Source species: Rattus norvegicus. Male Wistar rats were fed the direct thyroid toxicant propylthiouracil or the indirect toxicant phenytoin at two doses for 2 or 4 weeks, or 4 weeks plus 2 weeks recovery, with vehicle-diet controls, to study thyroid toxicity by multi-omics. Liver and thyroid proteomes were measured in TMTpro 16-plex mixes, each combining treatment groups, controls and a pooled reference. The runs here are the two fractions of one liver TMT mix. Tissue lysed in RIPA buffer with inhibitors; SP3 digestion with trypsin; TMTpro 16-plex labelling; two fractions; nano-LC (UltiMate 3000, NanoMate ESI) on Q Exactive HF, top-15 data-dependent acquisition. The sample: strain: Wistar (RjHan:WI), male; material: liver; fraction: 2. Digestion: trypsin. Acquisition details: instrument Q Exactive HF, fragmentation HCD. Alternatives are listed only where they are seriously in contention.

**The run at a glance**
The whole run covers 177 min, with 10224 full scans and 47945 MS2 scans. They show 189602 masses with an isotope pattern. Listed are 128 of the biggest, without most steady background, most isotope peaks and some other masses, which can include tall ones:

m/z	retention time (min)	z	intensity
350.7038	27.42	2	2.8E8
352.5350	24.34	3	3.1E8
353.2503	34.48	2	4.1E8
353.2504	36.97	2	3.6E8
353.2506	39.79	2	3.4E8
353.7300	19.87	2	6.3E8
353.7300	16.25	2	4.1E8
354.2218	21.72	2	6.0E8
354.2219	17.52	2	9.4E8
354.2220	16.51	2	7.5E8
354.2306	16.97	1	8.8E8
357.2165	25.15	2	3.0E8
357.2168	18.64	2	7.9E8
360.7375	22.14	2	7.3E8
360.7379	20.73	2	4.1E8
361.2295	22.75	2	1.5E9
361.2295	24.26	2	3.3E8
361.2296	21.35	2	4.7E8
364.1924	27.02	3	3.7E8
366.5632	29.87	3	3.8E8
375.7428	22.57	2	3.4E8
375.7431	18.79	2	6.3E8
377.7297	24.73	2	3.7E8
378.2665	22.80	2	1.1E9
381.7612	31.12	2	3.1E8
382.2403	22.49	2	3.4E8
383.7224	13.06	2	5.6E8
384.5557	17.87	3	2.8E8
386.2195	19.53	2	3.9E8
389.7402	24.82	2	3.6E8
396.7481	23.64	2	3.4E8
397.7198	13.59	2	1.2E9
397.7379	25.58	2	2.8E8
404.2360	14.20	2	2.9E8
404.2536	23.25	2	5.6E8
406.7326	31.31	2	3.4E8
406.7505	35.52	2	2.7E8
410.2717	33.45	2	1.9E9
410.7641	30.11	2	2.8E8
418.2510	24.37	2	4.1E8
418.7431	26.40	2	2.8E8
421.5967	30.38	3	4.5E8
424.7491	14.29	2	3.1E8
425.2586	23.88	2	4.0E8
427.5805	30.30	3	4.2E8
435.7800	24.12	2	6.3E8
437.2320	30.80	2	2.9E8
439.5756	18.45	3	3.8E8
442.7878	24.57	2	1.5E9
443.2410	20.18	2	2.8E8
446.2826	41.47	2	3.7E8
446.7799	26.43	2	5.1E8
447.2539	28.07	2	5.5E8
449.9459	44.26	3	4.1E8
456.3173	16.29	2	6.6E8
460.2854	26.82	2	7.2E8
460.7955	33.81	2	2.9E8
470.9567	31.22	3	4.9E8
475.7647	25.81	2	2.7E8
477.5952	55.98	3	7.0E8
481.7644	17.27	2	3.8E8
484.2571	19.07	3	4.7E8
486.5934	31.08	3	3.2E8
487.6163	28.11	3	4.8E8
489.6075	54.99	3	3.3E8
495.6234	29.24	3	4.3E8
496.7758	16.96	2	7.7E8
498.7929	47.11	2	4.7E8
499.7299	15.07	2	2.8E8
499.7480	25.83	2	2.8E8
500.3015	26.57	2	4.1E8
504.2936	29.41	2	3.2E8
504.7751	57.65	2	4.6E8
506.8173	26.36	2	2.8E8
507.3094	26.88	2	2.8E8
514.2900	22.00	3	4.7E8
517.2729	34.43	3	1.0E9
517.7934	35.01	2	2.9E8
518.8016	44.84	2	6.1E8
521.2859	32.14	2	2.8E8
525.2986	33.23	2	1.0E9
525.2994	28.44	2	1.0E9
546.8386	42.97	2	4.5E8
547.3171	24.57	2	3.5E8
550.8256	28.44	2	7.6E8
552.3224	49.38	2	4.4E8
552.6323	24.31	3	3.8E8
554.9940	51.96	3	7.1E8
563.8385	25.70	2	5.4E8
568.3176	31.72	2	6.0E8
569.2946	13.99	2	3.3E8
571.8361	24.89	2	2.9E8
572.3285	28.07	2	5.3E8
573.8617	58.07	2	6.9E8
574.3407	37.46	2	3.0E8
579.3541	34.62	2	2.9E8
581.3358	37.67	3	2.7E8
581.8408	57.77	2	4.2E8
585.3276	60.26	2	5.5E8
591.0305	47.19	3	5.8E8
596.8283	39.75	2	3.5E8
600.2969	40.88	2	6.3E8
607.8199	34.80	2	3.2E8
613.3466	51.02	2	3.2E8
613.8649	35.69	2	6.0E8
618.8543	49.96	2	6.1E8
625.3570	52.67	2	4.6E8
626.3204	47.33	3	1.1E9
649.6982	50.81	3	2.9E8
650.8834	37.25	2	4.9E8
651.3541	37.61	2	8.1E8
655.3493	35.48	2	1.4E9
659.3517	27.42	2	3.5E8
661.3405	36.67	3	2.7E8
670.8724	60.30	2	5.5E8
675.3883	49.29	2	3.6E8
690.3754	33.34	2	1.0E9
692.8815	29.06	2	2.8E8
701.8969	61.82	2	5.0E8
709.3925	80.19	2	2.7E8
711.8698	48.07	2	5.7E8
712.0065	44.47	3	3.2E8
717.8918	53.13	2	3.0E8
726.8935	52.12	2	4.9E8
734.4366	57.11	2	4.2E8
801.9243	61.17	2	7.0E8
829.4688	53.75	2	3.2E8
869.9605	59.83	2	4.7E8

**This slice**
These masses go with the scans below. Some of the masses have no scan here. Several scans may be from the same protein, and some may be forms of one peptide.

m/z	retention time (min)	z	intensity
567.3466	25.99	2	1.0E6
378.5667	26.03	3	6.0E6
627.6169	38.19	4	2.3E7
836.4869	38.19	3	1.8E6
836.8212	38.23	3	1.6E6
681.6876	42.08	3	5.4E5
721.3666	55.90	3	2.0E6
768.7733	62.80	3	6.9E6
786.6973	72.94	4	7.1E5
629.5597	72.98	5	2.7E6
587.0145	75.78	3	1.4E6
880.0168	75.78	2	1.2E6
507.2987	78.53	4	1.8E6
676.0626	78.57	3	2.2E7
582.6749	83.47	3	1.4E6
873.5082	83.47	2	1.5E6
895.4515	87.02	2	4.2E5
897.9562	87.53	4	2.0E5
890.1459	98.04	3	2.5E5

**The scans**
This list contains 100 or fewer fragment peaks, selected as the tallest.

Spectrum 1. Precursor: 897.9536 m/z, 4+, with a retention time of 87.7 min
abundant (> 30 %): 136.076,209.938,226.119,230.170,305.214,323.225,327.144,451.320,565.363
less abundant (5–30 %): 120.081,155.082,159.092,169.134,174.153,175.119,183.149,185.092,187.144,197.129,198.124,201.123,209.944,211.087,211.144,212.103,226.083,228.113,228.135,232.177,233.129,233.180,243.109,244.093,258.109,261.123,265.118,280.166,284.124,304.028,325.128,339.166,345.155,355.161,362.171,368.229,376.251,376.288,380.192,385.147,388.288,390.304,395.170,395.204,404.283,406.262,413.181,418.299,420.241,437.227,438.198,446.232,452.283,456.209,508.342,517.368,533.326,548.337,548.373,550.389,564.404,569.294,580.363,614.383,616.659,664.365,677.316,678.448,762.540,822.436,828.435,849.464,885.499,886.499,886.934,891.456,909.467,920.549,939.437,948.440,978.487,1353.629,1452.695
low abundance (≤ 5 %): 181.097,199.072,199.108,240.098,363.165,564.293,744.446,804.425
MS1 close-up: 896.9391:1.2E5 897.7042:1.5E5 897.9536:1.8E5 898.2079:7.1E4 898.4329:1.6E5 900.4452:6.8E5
Proposed peptide: [TMTpro]-VEMGTSSQNDVDM[Oxidation]SWIPQETLNQINK[TMTpro] - 0.90
From: Translocon-associated protein subunit alpha (Ssr1, Q4V7D1)
Labelled peaks: 159.092 -> immonium W, 305.214 -> intact tag, 355.161 -> int(PQE), 376.288 -> a1, 404.283 -> b1, 451.320 -> y1, 456.209 -> int(PQET), 533.326 -> b2, 548.337 -> y2-17, 565.363 -> y2, 569.294 -> int(PQETL), 664.365 -> b3, 678.448 -> y3, 804.425 -> b5-18, 822.436 -> b5, 885.499 -> y12-18^2, 891.456 -> b6-18, 909.467 -> b6, 920.549 -> y5, 978.487 -> b7-18, 1353.629 -> b10, 1452.695 -> b11

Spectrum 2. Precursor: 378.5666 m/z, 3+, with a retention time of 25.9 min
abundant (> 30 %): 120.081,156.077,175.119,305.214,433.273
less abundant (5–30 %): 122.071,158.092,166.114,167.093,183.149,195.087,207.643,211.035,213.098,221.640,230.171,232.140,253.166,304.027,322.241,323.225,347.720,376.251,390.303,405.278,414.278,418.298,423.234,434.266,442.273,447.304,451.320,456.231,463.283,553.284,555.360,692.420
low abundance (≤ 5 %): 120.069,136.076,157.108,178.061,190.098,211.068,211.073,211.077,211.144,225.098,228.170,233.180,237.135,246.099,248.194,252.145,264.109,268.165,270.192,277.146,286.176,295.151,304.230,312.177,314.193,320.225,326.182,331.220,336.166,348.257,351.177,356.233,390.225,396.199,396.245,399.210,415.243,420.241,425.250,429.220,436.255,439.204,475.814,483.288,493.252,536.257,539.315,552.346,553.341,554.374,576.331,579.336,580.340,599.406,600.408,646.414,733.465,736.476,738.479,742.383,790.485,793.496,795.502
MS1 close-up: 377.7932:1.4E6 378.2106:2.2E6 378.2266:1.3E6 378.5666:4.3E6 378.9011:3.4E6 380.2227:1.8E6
Proposed peptide: [TMTpro]-HLRPLGH - 0.99
From: UDP-glucuronosyltransferase 2B17 (Ugt2b17, P08542) (or a close relative)
Labelled peaks: 156.077 -> y1, 195.087 -> y2-18, 213.098 -> y2, 221.640 -> b1^2, 268.165 -> int(PLG), 305.214 -> intact tag, 326.182 -> y3, 347.720 -> b3-17^2, 356.233 -> b3^2, 396.245 -> b4-17^2, 414.278 -> a1, 423.234 -> y4, 442.273 -> b1, 555.360 -> b2, 579.336 -> y5, 692.420 -> y6

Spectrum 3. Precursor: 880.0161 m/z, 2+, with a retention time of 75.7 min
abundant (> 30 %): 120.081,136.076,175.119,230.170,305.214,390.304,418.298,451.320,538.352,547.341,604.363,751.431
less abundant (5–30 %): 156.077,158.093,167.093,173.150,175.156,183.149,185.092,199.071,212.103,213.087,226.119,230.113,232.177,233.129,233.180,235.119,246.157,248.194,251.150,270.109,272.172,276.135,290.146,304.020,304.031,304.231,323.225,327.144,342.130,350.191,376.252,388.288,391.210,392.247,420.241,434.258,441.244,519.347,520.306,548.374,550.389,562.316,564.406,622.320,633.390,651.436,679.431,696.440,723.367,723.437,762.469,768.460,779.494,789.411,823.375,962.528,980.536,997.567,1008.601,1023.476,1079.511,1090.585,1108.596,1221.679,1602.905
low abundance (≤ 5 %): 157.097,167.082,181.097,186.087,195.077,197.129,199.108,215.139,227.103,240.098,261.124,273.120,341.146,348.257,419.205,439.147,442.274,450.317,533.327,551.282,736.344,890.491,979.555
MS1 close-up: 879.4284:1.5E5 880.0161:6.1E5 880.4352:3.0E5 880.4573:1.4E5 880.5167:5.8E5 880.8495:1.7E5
Proposed peptide: [TMTpro]-LEGFQTQISK[TMTpro] - 0.99
From: Proteasome activator complex subunit 1 (Psme1, Q63797)
Labelled peaks: 120.081 -> immonium F, 305.214 -> intact tag, 390.304 -> a1, 418.298 -> b1, 451.320 -> y1, 519.347 -> a2, 538.352 -> y2, 547.341 -> b2, 604.363 -> b3, 651.436 -> y3, 723.437 -> a4, 751.431 -> b4, 762.469 -> y4-17, 779.494 -> y4, 962.528 -> b6-18, 980.536 -> b6, 1008.601 -> y6, 1090.585 -> b7-18, 1108.596 -> b7, 1221.679 -> b8

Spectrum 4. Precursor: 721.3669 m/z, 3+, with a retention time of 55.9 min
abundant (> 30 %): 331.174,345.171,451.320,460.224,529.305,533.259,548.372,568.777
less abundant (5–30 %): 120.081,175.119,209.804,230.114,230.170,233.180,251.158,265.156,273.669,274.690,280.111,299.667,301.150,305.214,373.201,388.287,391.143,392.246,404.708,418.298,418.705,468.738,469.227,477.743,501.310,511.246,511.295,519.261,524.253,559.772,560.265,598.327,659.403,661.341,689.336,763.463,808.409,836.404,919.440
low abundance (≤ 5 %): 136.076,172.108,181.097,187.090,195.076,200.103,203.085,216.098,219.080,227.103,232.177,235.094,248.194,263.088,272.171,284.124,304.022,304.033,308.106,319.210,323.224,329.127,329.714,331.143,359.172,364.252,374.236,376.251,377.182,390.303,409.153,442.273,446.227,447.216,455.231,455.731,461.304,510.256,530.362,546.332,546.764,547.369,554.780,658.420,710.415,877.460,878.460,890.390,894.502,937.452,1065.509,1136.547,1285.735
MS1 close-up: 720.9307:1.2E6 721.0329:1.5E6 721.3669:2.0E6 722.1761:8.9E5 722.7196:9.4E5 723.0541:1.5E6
Proposed peptide: [TMTpro]-SHC[Carbamidomethyl]FTQAMMSQPK[TMTpro] as its M+1 isotope - 0.99
From: Phosphatidylethanolamine N-methyltransferase (Pemt, Q08388)
Labelled peaks: 120.081 -> immonium F, 172.108 -> int(QA-28), 200.103 -> int(QA), 203.085 -> int(AM), 216.098 -> int(SQ), 219.080 -> int(MS), 230.114 -> int(TQ), 235.094 -> int(MM-28), 263.088 -> int(MM), 265.156 -> b2^2, 274.690 -> y2^2, 280.111 -> int(C[Carbamidomethyl]F-28), 301.150 -> int(TQA), 305.214 -> intact tag, 308.106 -> int(C[Carbamidomethyl]F), 331.143 -> int(QAM), 345.171 -> b3^2, 359.172 -> int(FTQ-18), 364.252 -> a1, 377.182 -> int(FTQ), 391.143 -> int(C[Carbamidomethyl]FT-18), 392.246 -> b1, 409.153 -> int(C[Carbamidomethyl]FT), 418.705 -> b4^2, 451.320 -> y1, 460.224 -> b5-18^2, 469.227 -> b5^2, 501.310 -> a2, 511.295 -> b2-18, 524.253 -> b6-18^2, 529.305 -> b2, 530.362 -> y2-18, 533.259 -> b6^2, 548.372 -> y2, 559.772 -> b7-18^2, 560.265 -> b7-17^2, 568.777 -> b7^2, 658.420 -> y3-18, 659.403 -> y3-17, 661.341 -> a3, 689.336 -> b3, 763.463 -> y4, 808.409 -> a4, 836.404 -> b4, 894.502 -> y5, 919.440 -> b5-18, 937.452 -> b5, 1065.509 -> b6, 1136.547 -> b7

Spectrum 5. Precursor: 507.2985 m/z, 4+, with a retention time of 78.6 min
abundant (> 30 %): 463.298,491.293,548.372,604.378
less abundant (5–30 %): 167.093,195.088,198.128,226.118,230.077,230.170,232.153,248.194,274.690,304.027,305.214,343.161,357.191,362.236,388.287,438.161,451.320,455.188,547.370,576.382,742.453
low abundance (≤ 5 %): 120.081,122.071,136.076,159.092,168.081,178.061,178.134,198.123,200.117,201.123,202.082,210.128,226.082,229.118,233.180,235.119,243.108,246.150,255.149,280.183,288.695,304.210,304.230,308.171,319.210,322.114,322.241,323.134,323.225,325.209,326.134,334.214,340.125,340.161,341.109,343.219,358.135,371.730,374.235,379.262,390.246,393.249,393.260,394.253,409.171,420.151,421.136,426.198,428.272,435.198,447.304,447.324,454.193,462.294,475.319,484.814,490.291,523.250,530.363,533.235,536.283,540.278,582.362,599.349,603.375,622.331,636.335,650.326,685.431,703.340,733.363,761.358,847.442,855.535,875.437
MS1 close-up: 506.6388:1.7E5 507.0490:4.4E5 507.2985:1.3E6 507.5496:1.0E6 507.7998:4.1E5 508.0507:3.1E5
Proposed peptide: [TMTpro]-WIPQNDLLGHPK[TMTpro] - 0.35; or [TMTpro]-WLPQNDLLGHPK[TMTpro] - 0.30; or [TMTpro]-WLPQNDILGHPK[TMTpro] - 0.30
I/L variants: identical fragment masses.
From: UDP-glucuronosyltransferase 2B17 (Ugt2b17, P08542) (or a close relative)
Labelled peaks under the best match: 159.092 -> immonium W, 167.093 -> int(GH-28), 195.088 -> int(GH), 198.123 -> int(PQ-28), 201.123 -> int(DL-28), 202.082 -> int(ND-28), 226.118 -> int(PQ), 229.118 -> int(DL), 230.077 -> int(ND), 235.119 -> int(HP), 243.108 -> int(QN), 274.690 -> y2^2, 305.214 -> intact tag, 308.171 -> int(LGH), 340.161 -> int(PQN), 343.161 -> int(NDL), 343.219 -> y3^2, 358.135 -> int(QND), 371.730 -> y4^2, 428.272 -> y5^2, 451.320 -> y1, 455.188 -> int(PQND), 463.298 -> a1, 484.814 -> y6^2, 491.293 -> b1, 530.363 -> y2-18, 548.372 -> y2, 576.382 -> a2, 599.349 -> y8^2, 604.378 -> b2, 685.431 -> y3, 742.453 -> y4, 855.535 -> y5

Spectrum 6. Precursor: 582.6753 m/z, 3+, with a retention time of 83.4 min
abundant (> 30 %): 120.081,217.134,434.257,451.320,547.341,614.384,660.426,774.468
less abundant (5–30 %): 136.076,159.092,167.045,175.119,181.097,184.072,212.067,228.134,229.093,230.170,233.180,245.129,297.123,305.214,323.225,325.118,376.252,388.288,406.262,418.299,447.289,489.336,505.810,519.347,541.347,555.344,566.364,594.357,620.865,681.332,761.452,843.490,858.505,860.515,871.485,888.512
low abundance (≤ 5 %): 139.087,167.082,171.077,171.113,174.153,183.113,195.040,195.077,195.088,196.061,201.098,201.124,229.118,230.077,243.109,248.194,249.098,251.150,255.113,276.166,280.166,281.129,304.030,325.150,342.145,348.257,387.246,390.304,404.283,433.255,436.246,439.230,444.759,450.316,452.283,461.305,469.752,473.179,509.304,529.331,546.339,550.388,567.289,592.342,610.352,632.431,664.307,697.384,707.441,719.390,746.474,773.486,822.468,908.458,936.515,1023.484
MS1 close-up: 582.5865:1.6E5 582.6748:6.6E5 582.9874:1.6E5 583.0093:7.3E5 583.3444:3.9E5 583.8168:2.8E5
Proposed peptide: [TMTpro]-EIINNPFYK[TMTpro] - 0.99
From: UDP-glucuronosyltransferase 2B17 (Ugt2b17, P08542)
Labelled peaks: 120.081 -> immonium F, 136.076 -> immonium Y, 201.098 -> int(NN-28), 217.134 -> int(PF-28), 228.134 -> int(IN), 229.093 -> int(NN), 245.129 -> int(PF), 305.214 -> intact tag, 406.262 -> a1, 434.257 -> b1, 439.230 -> int(INNP), 451.320 -> y1, 519.347 -> a2, 529.331 -> b2-18, 547.341 -> b2, 614.384 -> y2, 632.431 -> a3, 660.426 -> b3, 746.474 -> a4, 761.452 -> y3, 774.468 -> b4, 858.505 -> y4, 860.515 -> a5, 871.485 -> b5-17, 888.512 -> b5

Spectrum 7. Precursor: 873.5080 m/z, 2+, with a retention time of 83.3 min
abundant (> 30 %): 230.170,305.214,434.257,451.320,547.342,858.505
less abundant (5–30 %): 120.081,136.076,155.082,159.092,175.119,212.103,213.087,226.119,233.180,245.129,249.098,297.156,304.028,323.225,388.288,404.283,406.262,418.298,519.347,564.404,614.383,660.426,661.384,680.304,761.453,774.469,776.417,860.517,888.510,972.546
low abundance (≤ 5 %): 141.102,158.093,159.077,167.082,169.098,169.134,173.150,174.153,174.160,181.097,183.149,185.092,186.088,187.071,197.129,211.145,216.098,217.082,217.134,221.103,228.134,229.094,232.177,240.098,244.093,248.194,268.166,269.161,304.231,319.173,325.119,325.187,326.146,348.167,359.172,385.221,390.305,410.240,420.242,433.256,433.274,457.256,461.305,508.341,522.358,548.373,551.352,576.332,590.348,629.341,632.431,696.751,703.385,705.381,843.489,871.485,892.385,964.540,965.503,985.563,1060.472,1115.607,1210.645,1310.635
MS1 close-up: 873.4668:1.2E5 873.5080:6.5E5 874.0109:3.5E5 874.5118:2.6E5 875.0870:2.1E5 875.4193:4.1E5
Same neutral mass as scan 6, in a different charge state and at about the same time. Recurring here: scan 6's b2, b3, b4, b5, y1, y2, y3 and y4.
Proposed peptide: [TMTpro]-EIINNPFYK[TMTpro] - 0.99
From: UDP-glucuronosyltransferase 2B17 (Ugt2b17, P08542)
Labelled peaks: 120.081 -> immonium F, 136.076 -> immonium Y, 212.103 -> int(NP), 217.134 -> int(PF-28), 228.134 -> int(IN), 229.094 -> int(NN), 245.129 -> int(PF), 305.214 -> intact tag, 326.146 -> int(NNP), 359.172 -> int(NPF), 406.262 -> a1, 434.257 -> b1, 451.320 -> y1, 519.347 -> a2, 547.342 -> b2, 614.383 -> y2, 632.431 -> a3, 660.426 -> b3, 761.453 -> y3, 774.469 -> b4, 858.505 -> y4, 860.517 -> a5, 871.485 -> b5-17, 888.510 -> b5, 972.546 -> y5, 985.563 -> b6, 1115.607 -> b7-17

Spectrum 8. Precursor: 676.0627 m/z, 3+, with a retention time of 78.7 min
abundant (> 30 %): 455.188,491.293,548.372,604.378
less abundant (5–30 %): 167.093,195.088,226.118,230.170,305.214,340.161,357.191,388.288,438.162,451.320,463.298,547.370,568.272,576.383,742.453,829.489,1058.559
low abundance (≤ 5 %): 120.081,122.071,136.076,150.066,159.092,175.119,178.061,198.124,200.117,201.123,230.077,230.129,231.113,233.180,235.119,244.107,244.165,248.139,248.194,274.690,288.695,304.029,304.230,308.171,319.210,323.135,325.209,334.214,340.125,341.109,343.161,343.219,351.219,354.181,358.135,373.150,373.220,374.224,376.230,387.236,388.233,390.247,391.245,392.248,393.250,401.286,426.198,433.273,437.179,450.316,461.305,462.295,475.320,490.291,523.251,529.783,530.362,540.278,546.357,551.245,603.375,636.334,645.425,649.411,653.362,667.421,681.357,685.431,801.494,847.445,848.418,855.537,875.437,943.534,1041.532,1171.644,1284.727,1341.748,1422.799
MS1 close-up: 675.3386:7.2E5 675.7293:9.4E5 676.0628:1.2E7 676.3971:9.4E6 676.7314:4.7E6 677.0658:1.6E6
Proposed peptide: [TMTpro]-WIPQNDLLGHPK[TMTpro] - 0.35; or [TMTpro]-WLPQNDLLGHPK[TMTpro] - 0.30; or [TMTpro]-WLPQNDILGHPK[TMTpro] - 0.30
I/L variants: identical fragment masses.
From: UDP-glucuronosyltransferase 2B17 (Ugt2b17, P08542) (or a close relative)
Labelled peaks under the best match: 159.092 -> immonium W, 167.093 -> int(GH-28), 195.088 -> int(GH), 198.124 -> int(PQ-28), 226.118 -> int(PQ), 230.077 -> int(ND), 235.119 -> int(HP), 274.690 -> y2^2, 305.214 -> intact tag, 308.171 -> int(LGH), 340.161 -> int(PQN), 343.161 -> int(NDL), 343.219 -> y3^2, 358.135 -> int(QND), 451.320 -> y1, 455.188 -> int(PQND), 463.298 -> a1, 491.293 -> b1, 530.362 -> y2-18, 548.372 -> y2, 568.272 -> int(PQNDL), 576.383 -> a2, 604.378 -> b2, 667.421 -> y3-18, 681.357 -> int(PQNDLL), 685.431 -> y3, 742.453 -> y4, 801.494 -> a4, 829.489 -> b4, 855.537 -> y5, 943.534 -> b5, 1041.532 -> b6-17, 1058.559 -> b6, 1171.644 -> b7, 1284.727 -> b8, 1341.748 -> b9, 1422.799 -> y10

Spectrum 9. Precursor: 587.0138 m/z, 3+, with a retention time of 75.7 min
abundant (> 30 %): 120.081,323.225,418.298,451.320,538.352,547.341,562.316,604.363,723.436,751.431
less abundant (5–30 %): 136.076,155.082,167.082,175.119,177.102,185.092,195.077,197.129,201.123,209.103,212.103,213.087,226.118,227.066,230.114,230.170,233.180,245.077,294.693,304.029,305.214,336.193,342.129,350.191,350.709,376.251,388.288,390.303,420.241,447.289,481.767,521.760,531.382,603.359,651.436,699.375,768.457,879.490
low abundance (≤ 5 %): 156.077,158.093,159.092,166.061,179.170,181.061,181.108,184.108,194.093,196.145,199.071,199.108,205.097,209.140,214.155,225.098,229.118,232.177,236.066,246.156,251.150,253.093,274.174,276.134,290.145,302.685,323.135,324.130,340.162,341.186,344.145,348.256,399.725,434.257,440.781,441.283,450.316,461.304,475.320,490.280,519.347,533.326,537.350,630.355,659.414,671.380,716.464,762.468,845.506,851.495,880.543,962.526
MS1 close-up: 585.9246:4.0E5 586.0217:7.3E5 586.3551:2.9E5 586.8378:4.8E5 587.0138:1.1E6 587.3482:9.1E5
The same neutral mass as scan 3, at another charge and at about the same time. Recurring here: that scan's b1, b2, b3, b4, y1, y2 and y3.
Proposed peptide: [TMTpro]-LEGFQTQISK[TMTpro] - 0.99
From: Proteasome activator complex subunit 1 (Psme1, Q63797)
Labelled peaks: 120.081 -> immonium F, 177.102 -> int(GF-28), 201.123 -> int(IS), 205.097 -> int(GF), 212.103 -> int(QT-18), 230.114 -> int(QT), 276.134 -> int(FQ), 305.214 -> intact tag, 390.303 -> a1, 418.298 -> b1, 451.320 -> y1, 519.347 -> a2, 538.352 -> y2, 547.341 -> b2, 604.363 -> b3, 651.436 -> y3, 723.436 -> a4, 751.431 -> b4, 762.468 -> y4-17, 851.495 -> a5, 879.490 -> b5, 880.543 -> y5, 962.526 -> b6-18

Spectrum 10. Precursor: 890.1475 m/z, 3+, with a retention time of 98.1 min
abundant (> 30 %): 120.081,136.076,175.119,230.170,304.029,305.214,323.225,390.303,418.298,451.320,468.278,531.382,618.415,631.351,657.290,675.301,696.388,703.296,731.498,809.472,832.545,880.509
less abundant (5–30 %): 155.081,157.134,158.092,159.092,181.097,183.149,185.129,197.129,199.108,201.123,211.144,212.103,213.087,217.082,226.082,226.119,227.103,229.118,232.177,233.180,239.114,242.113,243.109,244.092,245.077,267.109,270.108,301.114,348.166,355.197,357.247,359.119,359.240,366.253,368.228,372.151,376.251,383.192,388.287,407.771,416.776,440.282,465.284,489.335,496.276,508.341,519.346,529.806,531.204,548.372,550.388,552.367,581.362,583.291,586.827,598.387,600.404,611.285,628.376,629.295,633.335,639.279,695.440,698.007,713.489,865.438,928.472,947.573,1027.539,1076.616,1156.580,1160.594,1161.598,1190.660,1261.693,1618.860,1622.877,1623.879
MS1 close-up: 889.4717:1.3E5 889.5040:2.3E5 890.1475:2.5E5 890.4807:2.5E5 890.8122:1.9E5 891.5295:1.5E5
Proposed peptide: [TMTpro]-YIDLAPNGLLHEVTC[Carbamidomethyl]DTK[TMTpro] as its M+1 isotope - 0.98
From: Cytochrome P450 2C12, female-specific (Cyp2c12, P11510)
Labelled peaks: 136.076 -> immonium Y, 305.214 -> intact tag, 440.282 -> a1, 451.320 -> y1, 468.278 -> b1, 552.367 -> y2, 581.362 -> b2, 696.388 -> b3, 809.472 -> b4, 880.509 -> b5, 928.472 -> y5, 1027.539 -> y6, 1156.580 -> y7, 1622.877 -> b12-18, 1623.879 -> b12-17

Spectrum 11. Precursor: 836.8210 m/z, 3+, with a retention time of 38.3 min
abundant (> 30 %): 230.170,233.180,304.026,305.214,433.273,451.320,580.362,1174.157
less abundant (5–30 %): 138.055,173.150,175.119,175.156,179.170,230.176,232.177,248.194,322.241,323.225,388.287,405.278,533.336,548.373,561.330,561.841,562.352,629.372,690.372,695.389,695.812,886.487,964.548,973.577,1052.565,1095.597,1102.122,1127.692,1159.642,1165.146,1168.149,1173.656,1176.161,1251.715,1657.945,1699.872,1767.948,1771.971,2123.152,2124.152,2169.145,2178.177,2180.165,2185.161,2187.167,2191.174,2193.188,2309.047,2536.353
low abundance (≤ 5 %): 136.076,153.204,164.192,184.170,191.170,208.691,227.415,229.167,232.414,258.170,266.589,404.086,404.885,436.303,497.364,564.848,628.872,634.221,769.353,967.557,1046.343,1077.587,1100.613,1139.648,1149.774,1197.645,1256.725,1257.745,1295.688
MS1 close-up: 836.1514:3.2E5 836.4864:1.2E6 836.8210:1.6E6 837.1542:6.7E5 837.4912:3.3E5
Proposed peptide: [TMTpro]-QQEK[TMTpro]EEK[TMTpro]DEK[TMTpro] as its M+1 isotope - 0.99
From: Proteasome activator complex subunit 1 (Psme1, Q63797)
Labelled peaks: 305.214 -> intact tag, 405.278 -> a1, 433.273 -> b1, 451.320 -> y1, 533.336 -> a2, 561.330 -> b2, 561.841 -> b4^2, 562.352 -> y2-18, 580.362 -> y2, 628.872 -> y5^2, 629.372 -> y5^2 isotope, 690.372 -> b3, 695.389 -> y3, 964.548 -> b8^2, 1127.692 -> y4, 1251.715 -> b5, 1256.725 -> y5

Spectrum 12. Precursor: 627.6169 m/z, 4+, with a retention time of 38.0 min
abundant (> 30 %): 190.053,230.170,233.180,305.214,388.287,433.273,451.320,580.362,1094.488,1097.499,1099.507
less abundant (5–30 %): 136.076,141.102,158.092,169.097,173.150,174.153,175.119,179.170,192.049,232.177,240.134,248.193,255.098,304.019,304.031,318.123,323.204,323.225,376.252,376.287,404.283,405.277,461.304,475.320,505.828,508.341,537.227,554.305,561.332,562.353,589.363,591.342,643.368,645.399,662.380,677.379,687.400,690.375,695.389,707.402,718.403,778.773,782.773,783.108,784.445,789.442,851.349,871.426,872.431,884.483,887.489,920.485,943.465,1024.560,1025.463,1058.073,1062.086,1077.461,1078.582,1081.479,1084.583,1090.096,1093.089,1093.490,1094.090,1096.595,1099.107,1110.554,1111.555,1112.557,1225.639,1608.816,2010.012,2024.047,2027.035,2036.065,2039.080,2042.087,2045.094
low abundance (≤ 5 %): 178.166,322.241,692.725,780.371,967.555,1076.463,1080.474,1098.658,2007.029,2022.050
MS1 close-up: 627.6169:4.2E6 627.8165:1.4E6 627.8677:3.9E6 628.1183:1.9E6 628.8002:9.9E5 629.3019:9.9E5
Proposed peptide: [TMTpro]-QQEK[TMTpro]EEK[TMTpro]DEK[TMTpro] - 0.99
From: Proteasome activator complex subunit 1 (Psme1, Q63797)
Labelled peaks: 305.214 -> intact tag, 405.277 -> a1, 433.273 -> b1, 451.320 -> y1, 561.332 -> b2, 562.353 -> y2-18, 580.362 -> y2, 643.368 -> b8^3, 662.380 -> a3, 677.379 -> y3-18, 690.375 -> b3, 695.389 -> y3

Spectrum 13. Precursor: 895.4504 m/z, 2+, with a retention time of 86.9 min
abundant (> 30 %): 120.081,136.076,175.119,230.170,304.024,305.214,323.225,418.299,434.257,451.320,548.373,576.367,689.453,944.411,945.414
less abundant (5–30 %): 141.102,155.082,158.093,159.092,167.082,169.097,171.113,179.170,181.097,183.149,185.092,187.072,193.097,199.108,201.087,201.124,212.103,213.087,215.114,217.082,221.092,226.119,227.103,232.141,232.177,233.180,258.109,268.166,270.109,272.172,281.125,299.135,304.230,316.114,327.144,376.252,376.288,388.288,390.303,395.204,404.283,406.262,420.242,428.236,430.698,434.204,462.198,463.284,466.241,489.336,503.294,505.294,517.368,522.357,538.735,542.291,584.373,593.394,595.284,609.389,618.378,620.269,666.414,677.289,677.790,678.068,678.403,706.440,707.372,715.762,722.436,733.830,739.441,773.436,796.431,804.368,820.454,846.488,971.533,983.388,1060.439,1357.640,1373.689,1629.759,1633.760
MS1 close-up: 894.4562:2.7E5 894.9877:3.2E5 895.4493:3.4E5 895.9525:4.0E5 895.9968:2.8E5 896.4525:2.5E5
Proposed peptide: [TMTpro]-EALIDYGEEFSGR - 0.99
From: Cytochrome P450 2C12, female-specific (Cyp2c12, P11510)
Labelled peaks: 120.081 -> immonium F, 136.076 -> immonium Y, 158.093 -> y1-17, 175.119 -> y1, 215.114 -> y2-17, 232.141 -> y2, 305.214 -> intact tag, 316.114 -> int(GEE), 406.262 -> a1, 434.257 -> b1, 466.241 -> y4, 505.294 -> b2, 595.284 -> y5, 618.378 -> b3, 846.488 -> b5, 944.411 -> y8

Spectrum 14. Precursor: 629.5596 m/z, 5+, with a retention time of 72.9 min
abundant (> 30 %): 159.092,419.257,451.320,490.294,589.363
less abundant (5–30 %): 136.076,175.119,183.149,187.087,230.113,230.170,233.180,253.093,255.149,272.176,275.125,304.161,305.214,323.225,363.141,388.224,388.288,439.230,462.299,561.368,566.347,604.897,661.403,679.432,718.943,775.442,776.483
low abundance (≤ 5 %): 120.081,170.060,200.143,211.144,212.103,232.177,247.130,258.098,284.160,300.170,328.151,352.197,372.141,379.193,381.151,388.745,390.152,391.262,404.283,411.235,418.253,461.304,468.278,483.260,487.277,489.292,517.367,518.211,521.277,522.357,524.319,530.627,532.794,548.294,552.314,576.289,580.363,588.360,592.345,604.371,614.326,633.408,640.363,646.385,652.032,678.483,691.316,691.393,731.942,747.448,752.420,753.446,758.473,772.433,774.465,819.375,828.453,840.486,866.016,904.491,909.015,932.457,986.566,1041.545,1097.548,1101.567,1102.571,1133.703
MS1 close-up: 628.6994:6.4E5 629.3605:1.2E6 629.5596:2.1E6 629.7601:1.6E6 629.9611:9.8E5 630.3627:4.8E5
Proposed peptide: [TMTpro]-NAVWLSTIHHDQPMK[TMTpro]PLDK[TMTpro] as its M+1 isotope - 0.99
From: UDP-glucuronosyltransferase 2B17 (Ugt2b17, P08542)
Labelled peaks: 159.092 -> immonium W, 183.149 -> int(PL-28), 211.144 -> int(PL), 247.130 -> int(HH-28), 253.093 -> int(HD), 272.176 -> int(WL-28), 275.125 -> int(HH), 300.170 -> int(WL), 305.214 -> intact tag, 352.197 -> int(TIH), 381.151 -> int(HDQ), 388.745 -> y4^2, 390.152 -> int(HHD), 391.262 -> a1, 419.257 -> b1, 439.230 -> int(STIH), 451.320 -> y1, 462.299 -> a2, 490.294 -> b2, 518.211 -> int(HHDQ), 561.368 -> a3, 566.347 -> y2, 589.363 -> b3, 604.897 -> y5^2, 652.032 -> y11^3, 661.403 -> int(PMK[TMTpro]), 679.432 -> y3, 718.943 -> y7^2, 747.448 -> a4, 752.420 -> y14^3, 758.473 -> y4-18, 774.465 -> y8-17^2, 775.442 -> b4, 776.483 -> y4, 840.486 -> y9^2, 909.015 -> y10^2, 986.566 -> int(PMK[TMTpro]PLD)

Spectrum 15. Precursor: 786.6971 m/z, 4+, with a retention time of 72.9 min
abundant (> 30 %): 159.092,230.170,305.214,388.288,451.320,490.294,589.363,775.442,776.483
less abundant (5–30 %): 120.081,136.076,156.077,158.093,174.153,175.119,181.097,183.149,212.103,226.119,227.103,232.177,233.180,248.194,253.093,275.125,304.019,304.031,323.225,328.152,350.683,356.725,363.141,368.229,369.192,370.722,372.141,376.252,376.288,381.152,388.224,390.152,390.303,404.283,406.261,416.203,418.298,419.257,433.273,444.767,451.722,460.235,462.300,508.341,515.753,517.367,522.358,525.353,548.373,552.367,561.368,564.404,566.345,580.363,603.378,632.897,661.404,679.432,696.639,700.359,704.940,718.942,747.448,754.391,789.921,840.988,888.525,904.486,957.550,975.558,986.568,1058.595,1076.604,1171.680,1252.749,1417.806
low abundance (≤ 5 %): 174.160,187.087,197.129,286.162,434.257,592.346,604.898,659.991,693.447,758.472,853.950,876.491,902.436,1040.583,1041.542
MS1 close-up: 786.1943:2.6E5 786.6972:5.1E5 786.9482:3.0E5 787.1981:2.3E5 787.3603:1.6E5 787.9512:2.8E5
Proposed peptide: [TMTpro]-NAVWLSTIHHDQPMK[TMTpro]PLDK[TMTpro] as its M+1 isotope - 0.99
From: UDP-glucuronosyltransferase 2B17 (Ugt2b17, P08542)
Labelled peaks: 159.092 -> immonium W, 305.214 -> intact tag, 381.152 -> int(HDQ), 390.152 -> int(HHD), 419.257 -> b1, 451.320 -> y1, 462.300 -> a2, 490.294 -> b2, 561.368 -> a3, 566.345 -> y2, 589.363 -> b3, 604.898 -> y5^2, 661.404 -> int(PMK[TMTpro]), 679.432 -> y3, 718.942 -> y7^2, 747.448 -> a4, 758.472 -> y4-18, 775.442 -> b4, 776.483 -> y4, 789.921 -> b11^2, 853.950 -> b12^2, 888.525 -> b5, 957.550 -> b6-18, 975.558 -> b6, 986.568 -> int(PMK[TMTpro]PLD), 1058.595 -> b7-18, 1076.604 -> b7, 1171.680 -> b8-18

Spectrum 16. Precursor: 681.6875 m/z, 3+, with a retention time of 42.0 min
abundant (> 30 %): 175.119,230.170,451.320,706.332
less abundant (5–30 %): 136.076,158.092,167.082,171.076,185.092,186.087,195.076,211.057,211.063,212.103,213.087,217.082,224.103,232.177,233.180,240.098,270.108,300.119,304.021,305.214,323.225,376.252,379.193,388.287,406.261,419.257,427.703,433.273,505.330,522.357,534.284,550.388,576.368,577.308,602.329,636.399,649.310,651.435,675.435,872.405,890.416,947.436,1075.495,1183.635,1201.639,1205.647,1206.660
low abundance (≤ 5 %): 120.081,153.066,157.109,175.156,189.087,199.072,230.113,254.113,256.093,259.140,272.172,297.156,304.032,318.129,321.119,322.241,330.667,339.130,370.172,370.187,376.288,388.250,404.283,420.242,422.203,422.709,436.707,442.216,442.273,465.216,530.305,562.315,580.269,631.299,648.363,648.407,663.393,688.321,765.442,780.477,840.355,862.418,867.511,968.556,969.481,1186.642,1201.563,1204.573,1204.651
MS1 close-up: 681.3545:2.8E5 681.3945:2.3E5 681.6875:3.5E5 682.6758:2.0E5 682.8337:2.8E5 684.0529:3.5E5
Proposed peptide: [TMTpro]-NDDGPSGQTSETVK[TMTpro] - 0.99
From: SAFB-like transcription modulator (Sltm, A0A0G2K904)
Labelled peaks: 270.108 -> int(DGP), 300.119 -> int(TSE-18), 305.214 -> intact tag, 318.129 -> int(TSE), 370.172 -> int(PSGQ), 419.257 -> b1, 451.320 -> y1, 534.284 -> b2, 550.388 -> y2, 631.299 -> b3-18, 649.310 -> b3, 651.435 -> y3, 688.321 -> b4-18, 706.332 -> b4, 780.477 -> y4, 862.418 -> a6, 867.511 -> y5, 872.405 -> b6-18, 890.416 -> b6, 947.436 -> b7, 968.556 -> y6, 1075.495 -> b8

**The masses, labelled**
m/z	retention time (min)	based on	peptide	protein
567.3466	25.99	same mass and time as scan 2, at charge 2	[TMTpro]-HLRPLGH	Ugt2b17 (or a close relative)
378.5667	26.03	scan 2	[TMTpro]-HLRPLGH	Ugt2b17 (or a close relative)
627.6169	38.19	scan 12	[TMTpro]-QQEK[TMTpro]EEK[TMTpro]DEK[TMTpro]	Psme1
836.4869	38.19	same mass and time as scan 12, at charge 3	[TMTpro]-QQEK[TMTpro]EEK[TMTpro]DEK[TMTpro]	Psme1
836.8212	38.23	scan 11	[TMTpro]-QQEK[TMTpro]EEK[TMTpro]DEK[TMTpro] as its M+1 isotope	Psme1
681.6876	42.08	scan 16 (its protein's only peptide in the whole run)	[TMTpro]-NDDGPSGQTSETVK[TMTpro]	Sltm (rests on one peptide)
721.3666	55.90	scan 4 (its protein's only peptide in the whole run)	[TMTpro]-SHC[Carbamidomethyl]FTQAMMSQPK[TMTpro] as its M+1 isotope	Pemt (rests on one peptide)
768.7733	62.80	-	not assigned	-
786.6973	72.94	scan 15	[TMTpro]-NAVWLSTIHHDQPMK[TMTpro]PLDK[TMTpro] as its M+1 isotope	Ugt2b17
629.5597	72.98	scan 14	[TMTpro]-NAVWLSTIHHDQPMK[TMTpro]PLDK[TMTpro] as its M+1 isotope	Ugt2b17
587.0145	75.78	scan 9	[TMTpro]-LEGFQTQISK[TMTpro]	Psme1
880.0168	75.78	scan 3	[TMTpro]-LEGFQTQISK[TMTpro]	Psme1
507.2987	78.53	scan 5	[TMTpro]-WIPQNDLLGHPK[TMTpro] (I or L uncertain)	Ugt2b17 (or a close relative)
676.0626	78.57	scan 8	[TMTpro]-WIPQNDLLGHPK[TMTpro] (I or L uncertain)	Ugt2b17 (or a close relative)
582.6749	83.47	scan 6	[TMTpro]-EIINNPFYK[TMTpro]	Ugt2b17
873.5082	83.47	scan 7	[TMTpro]-EIINNPFYK[TMTpro]	Ugt2b17
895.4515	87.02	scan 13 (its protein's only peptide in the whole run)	[TMTpro]-EALIDYGEEFSGR	Cyp2c12 (rests on one peptide)
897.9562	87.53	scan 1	[TMTpro]-VEMGTSSQNDVDM[Oxidation]SWIPQETLNQINK[TMTpro]	Ssr1
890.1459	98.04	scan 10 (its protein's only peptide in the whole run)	[TMTpro]-YIDLAPNGLLHEVTC[Carbamidomethyl]DTK[TMTpro] as its M+1 isotope	Cyp2c12 (rests on one peptide)

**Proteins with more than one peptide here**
- Scans 2, 5, 6, 7, 8, 14 and 15: 4 peptides of UDP-glucuronosyltransferase 2B17 (Ugt2b17, P08542). These scans cover residues 357-368, 432-440, 442-460 and 476-482 of its 530 residues. 2 of the peptides could also come from a close relative.
- Scans 3, 9, 11 and 12: 2 peptides of Proteasome activator complex subunit 1 (Psme1, Q63797). These scans cover residues 80-89 and 167-176 of its 249 residues.
- Scans 10 and 13: 2 peptides of Cytochrome P450 2C12, female-specific (Cyp2c12, P11510). These scans cover residues 85-97 and 358-375 of its 490 residues.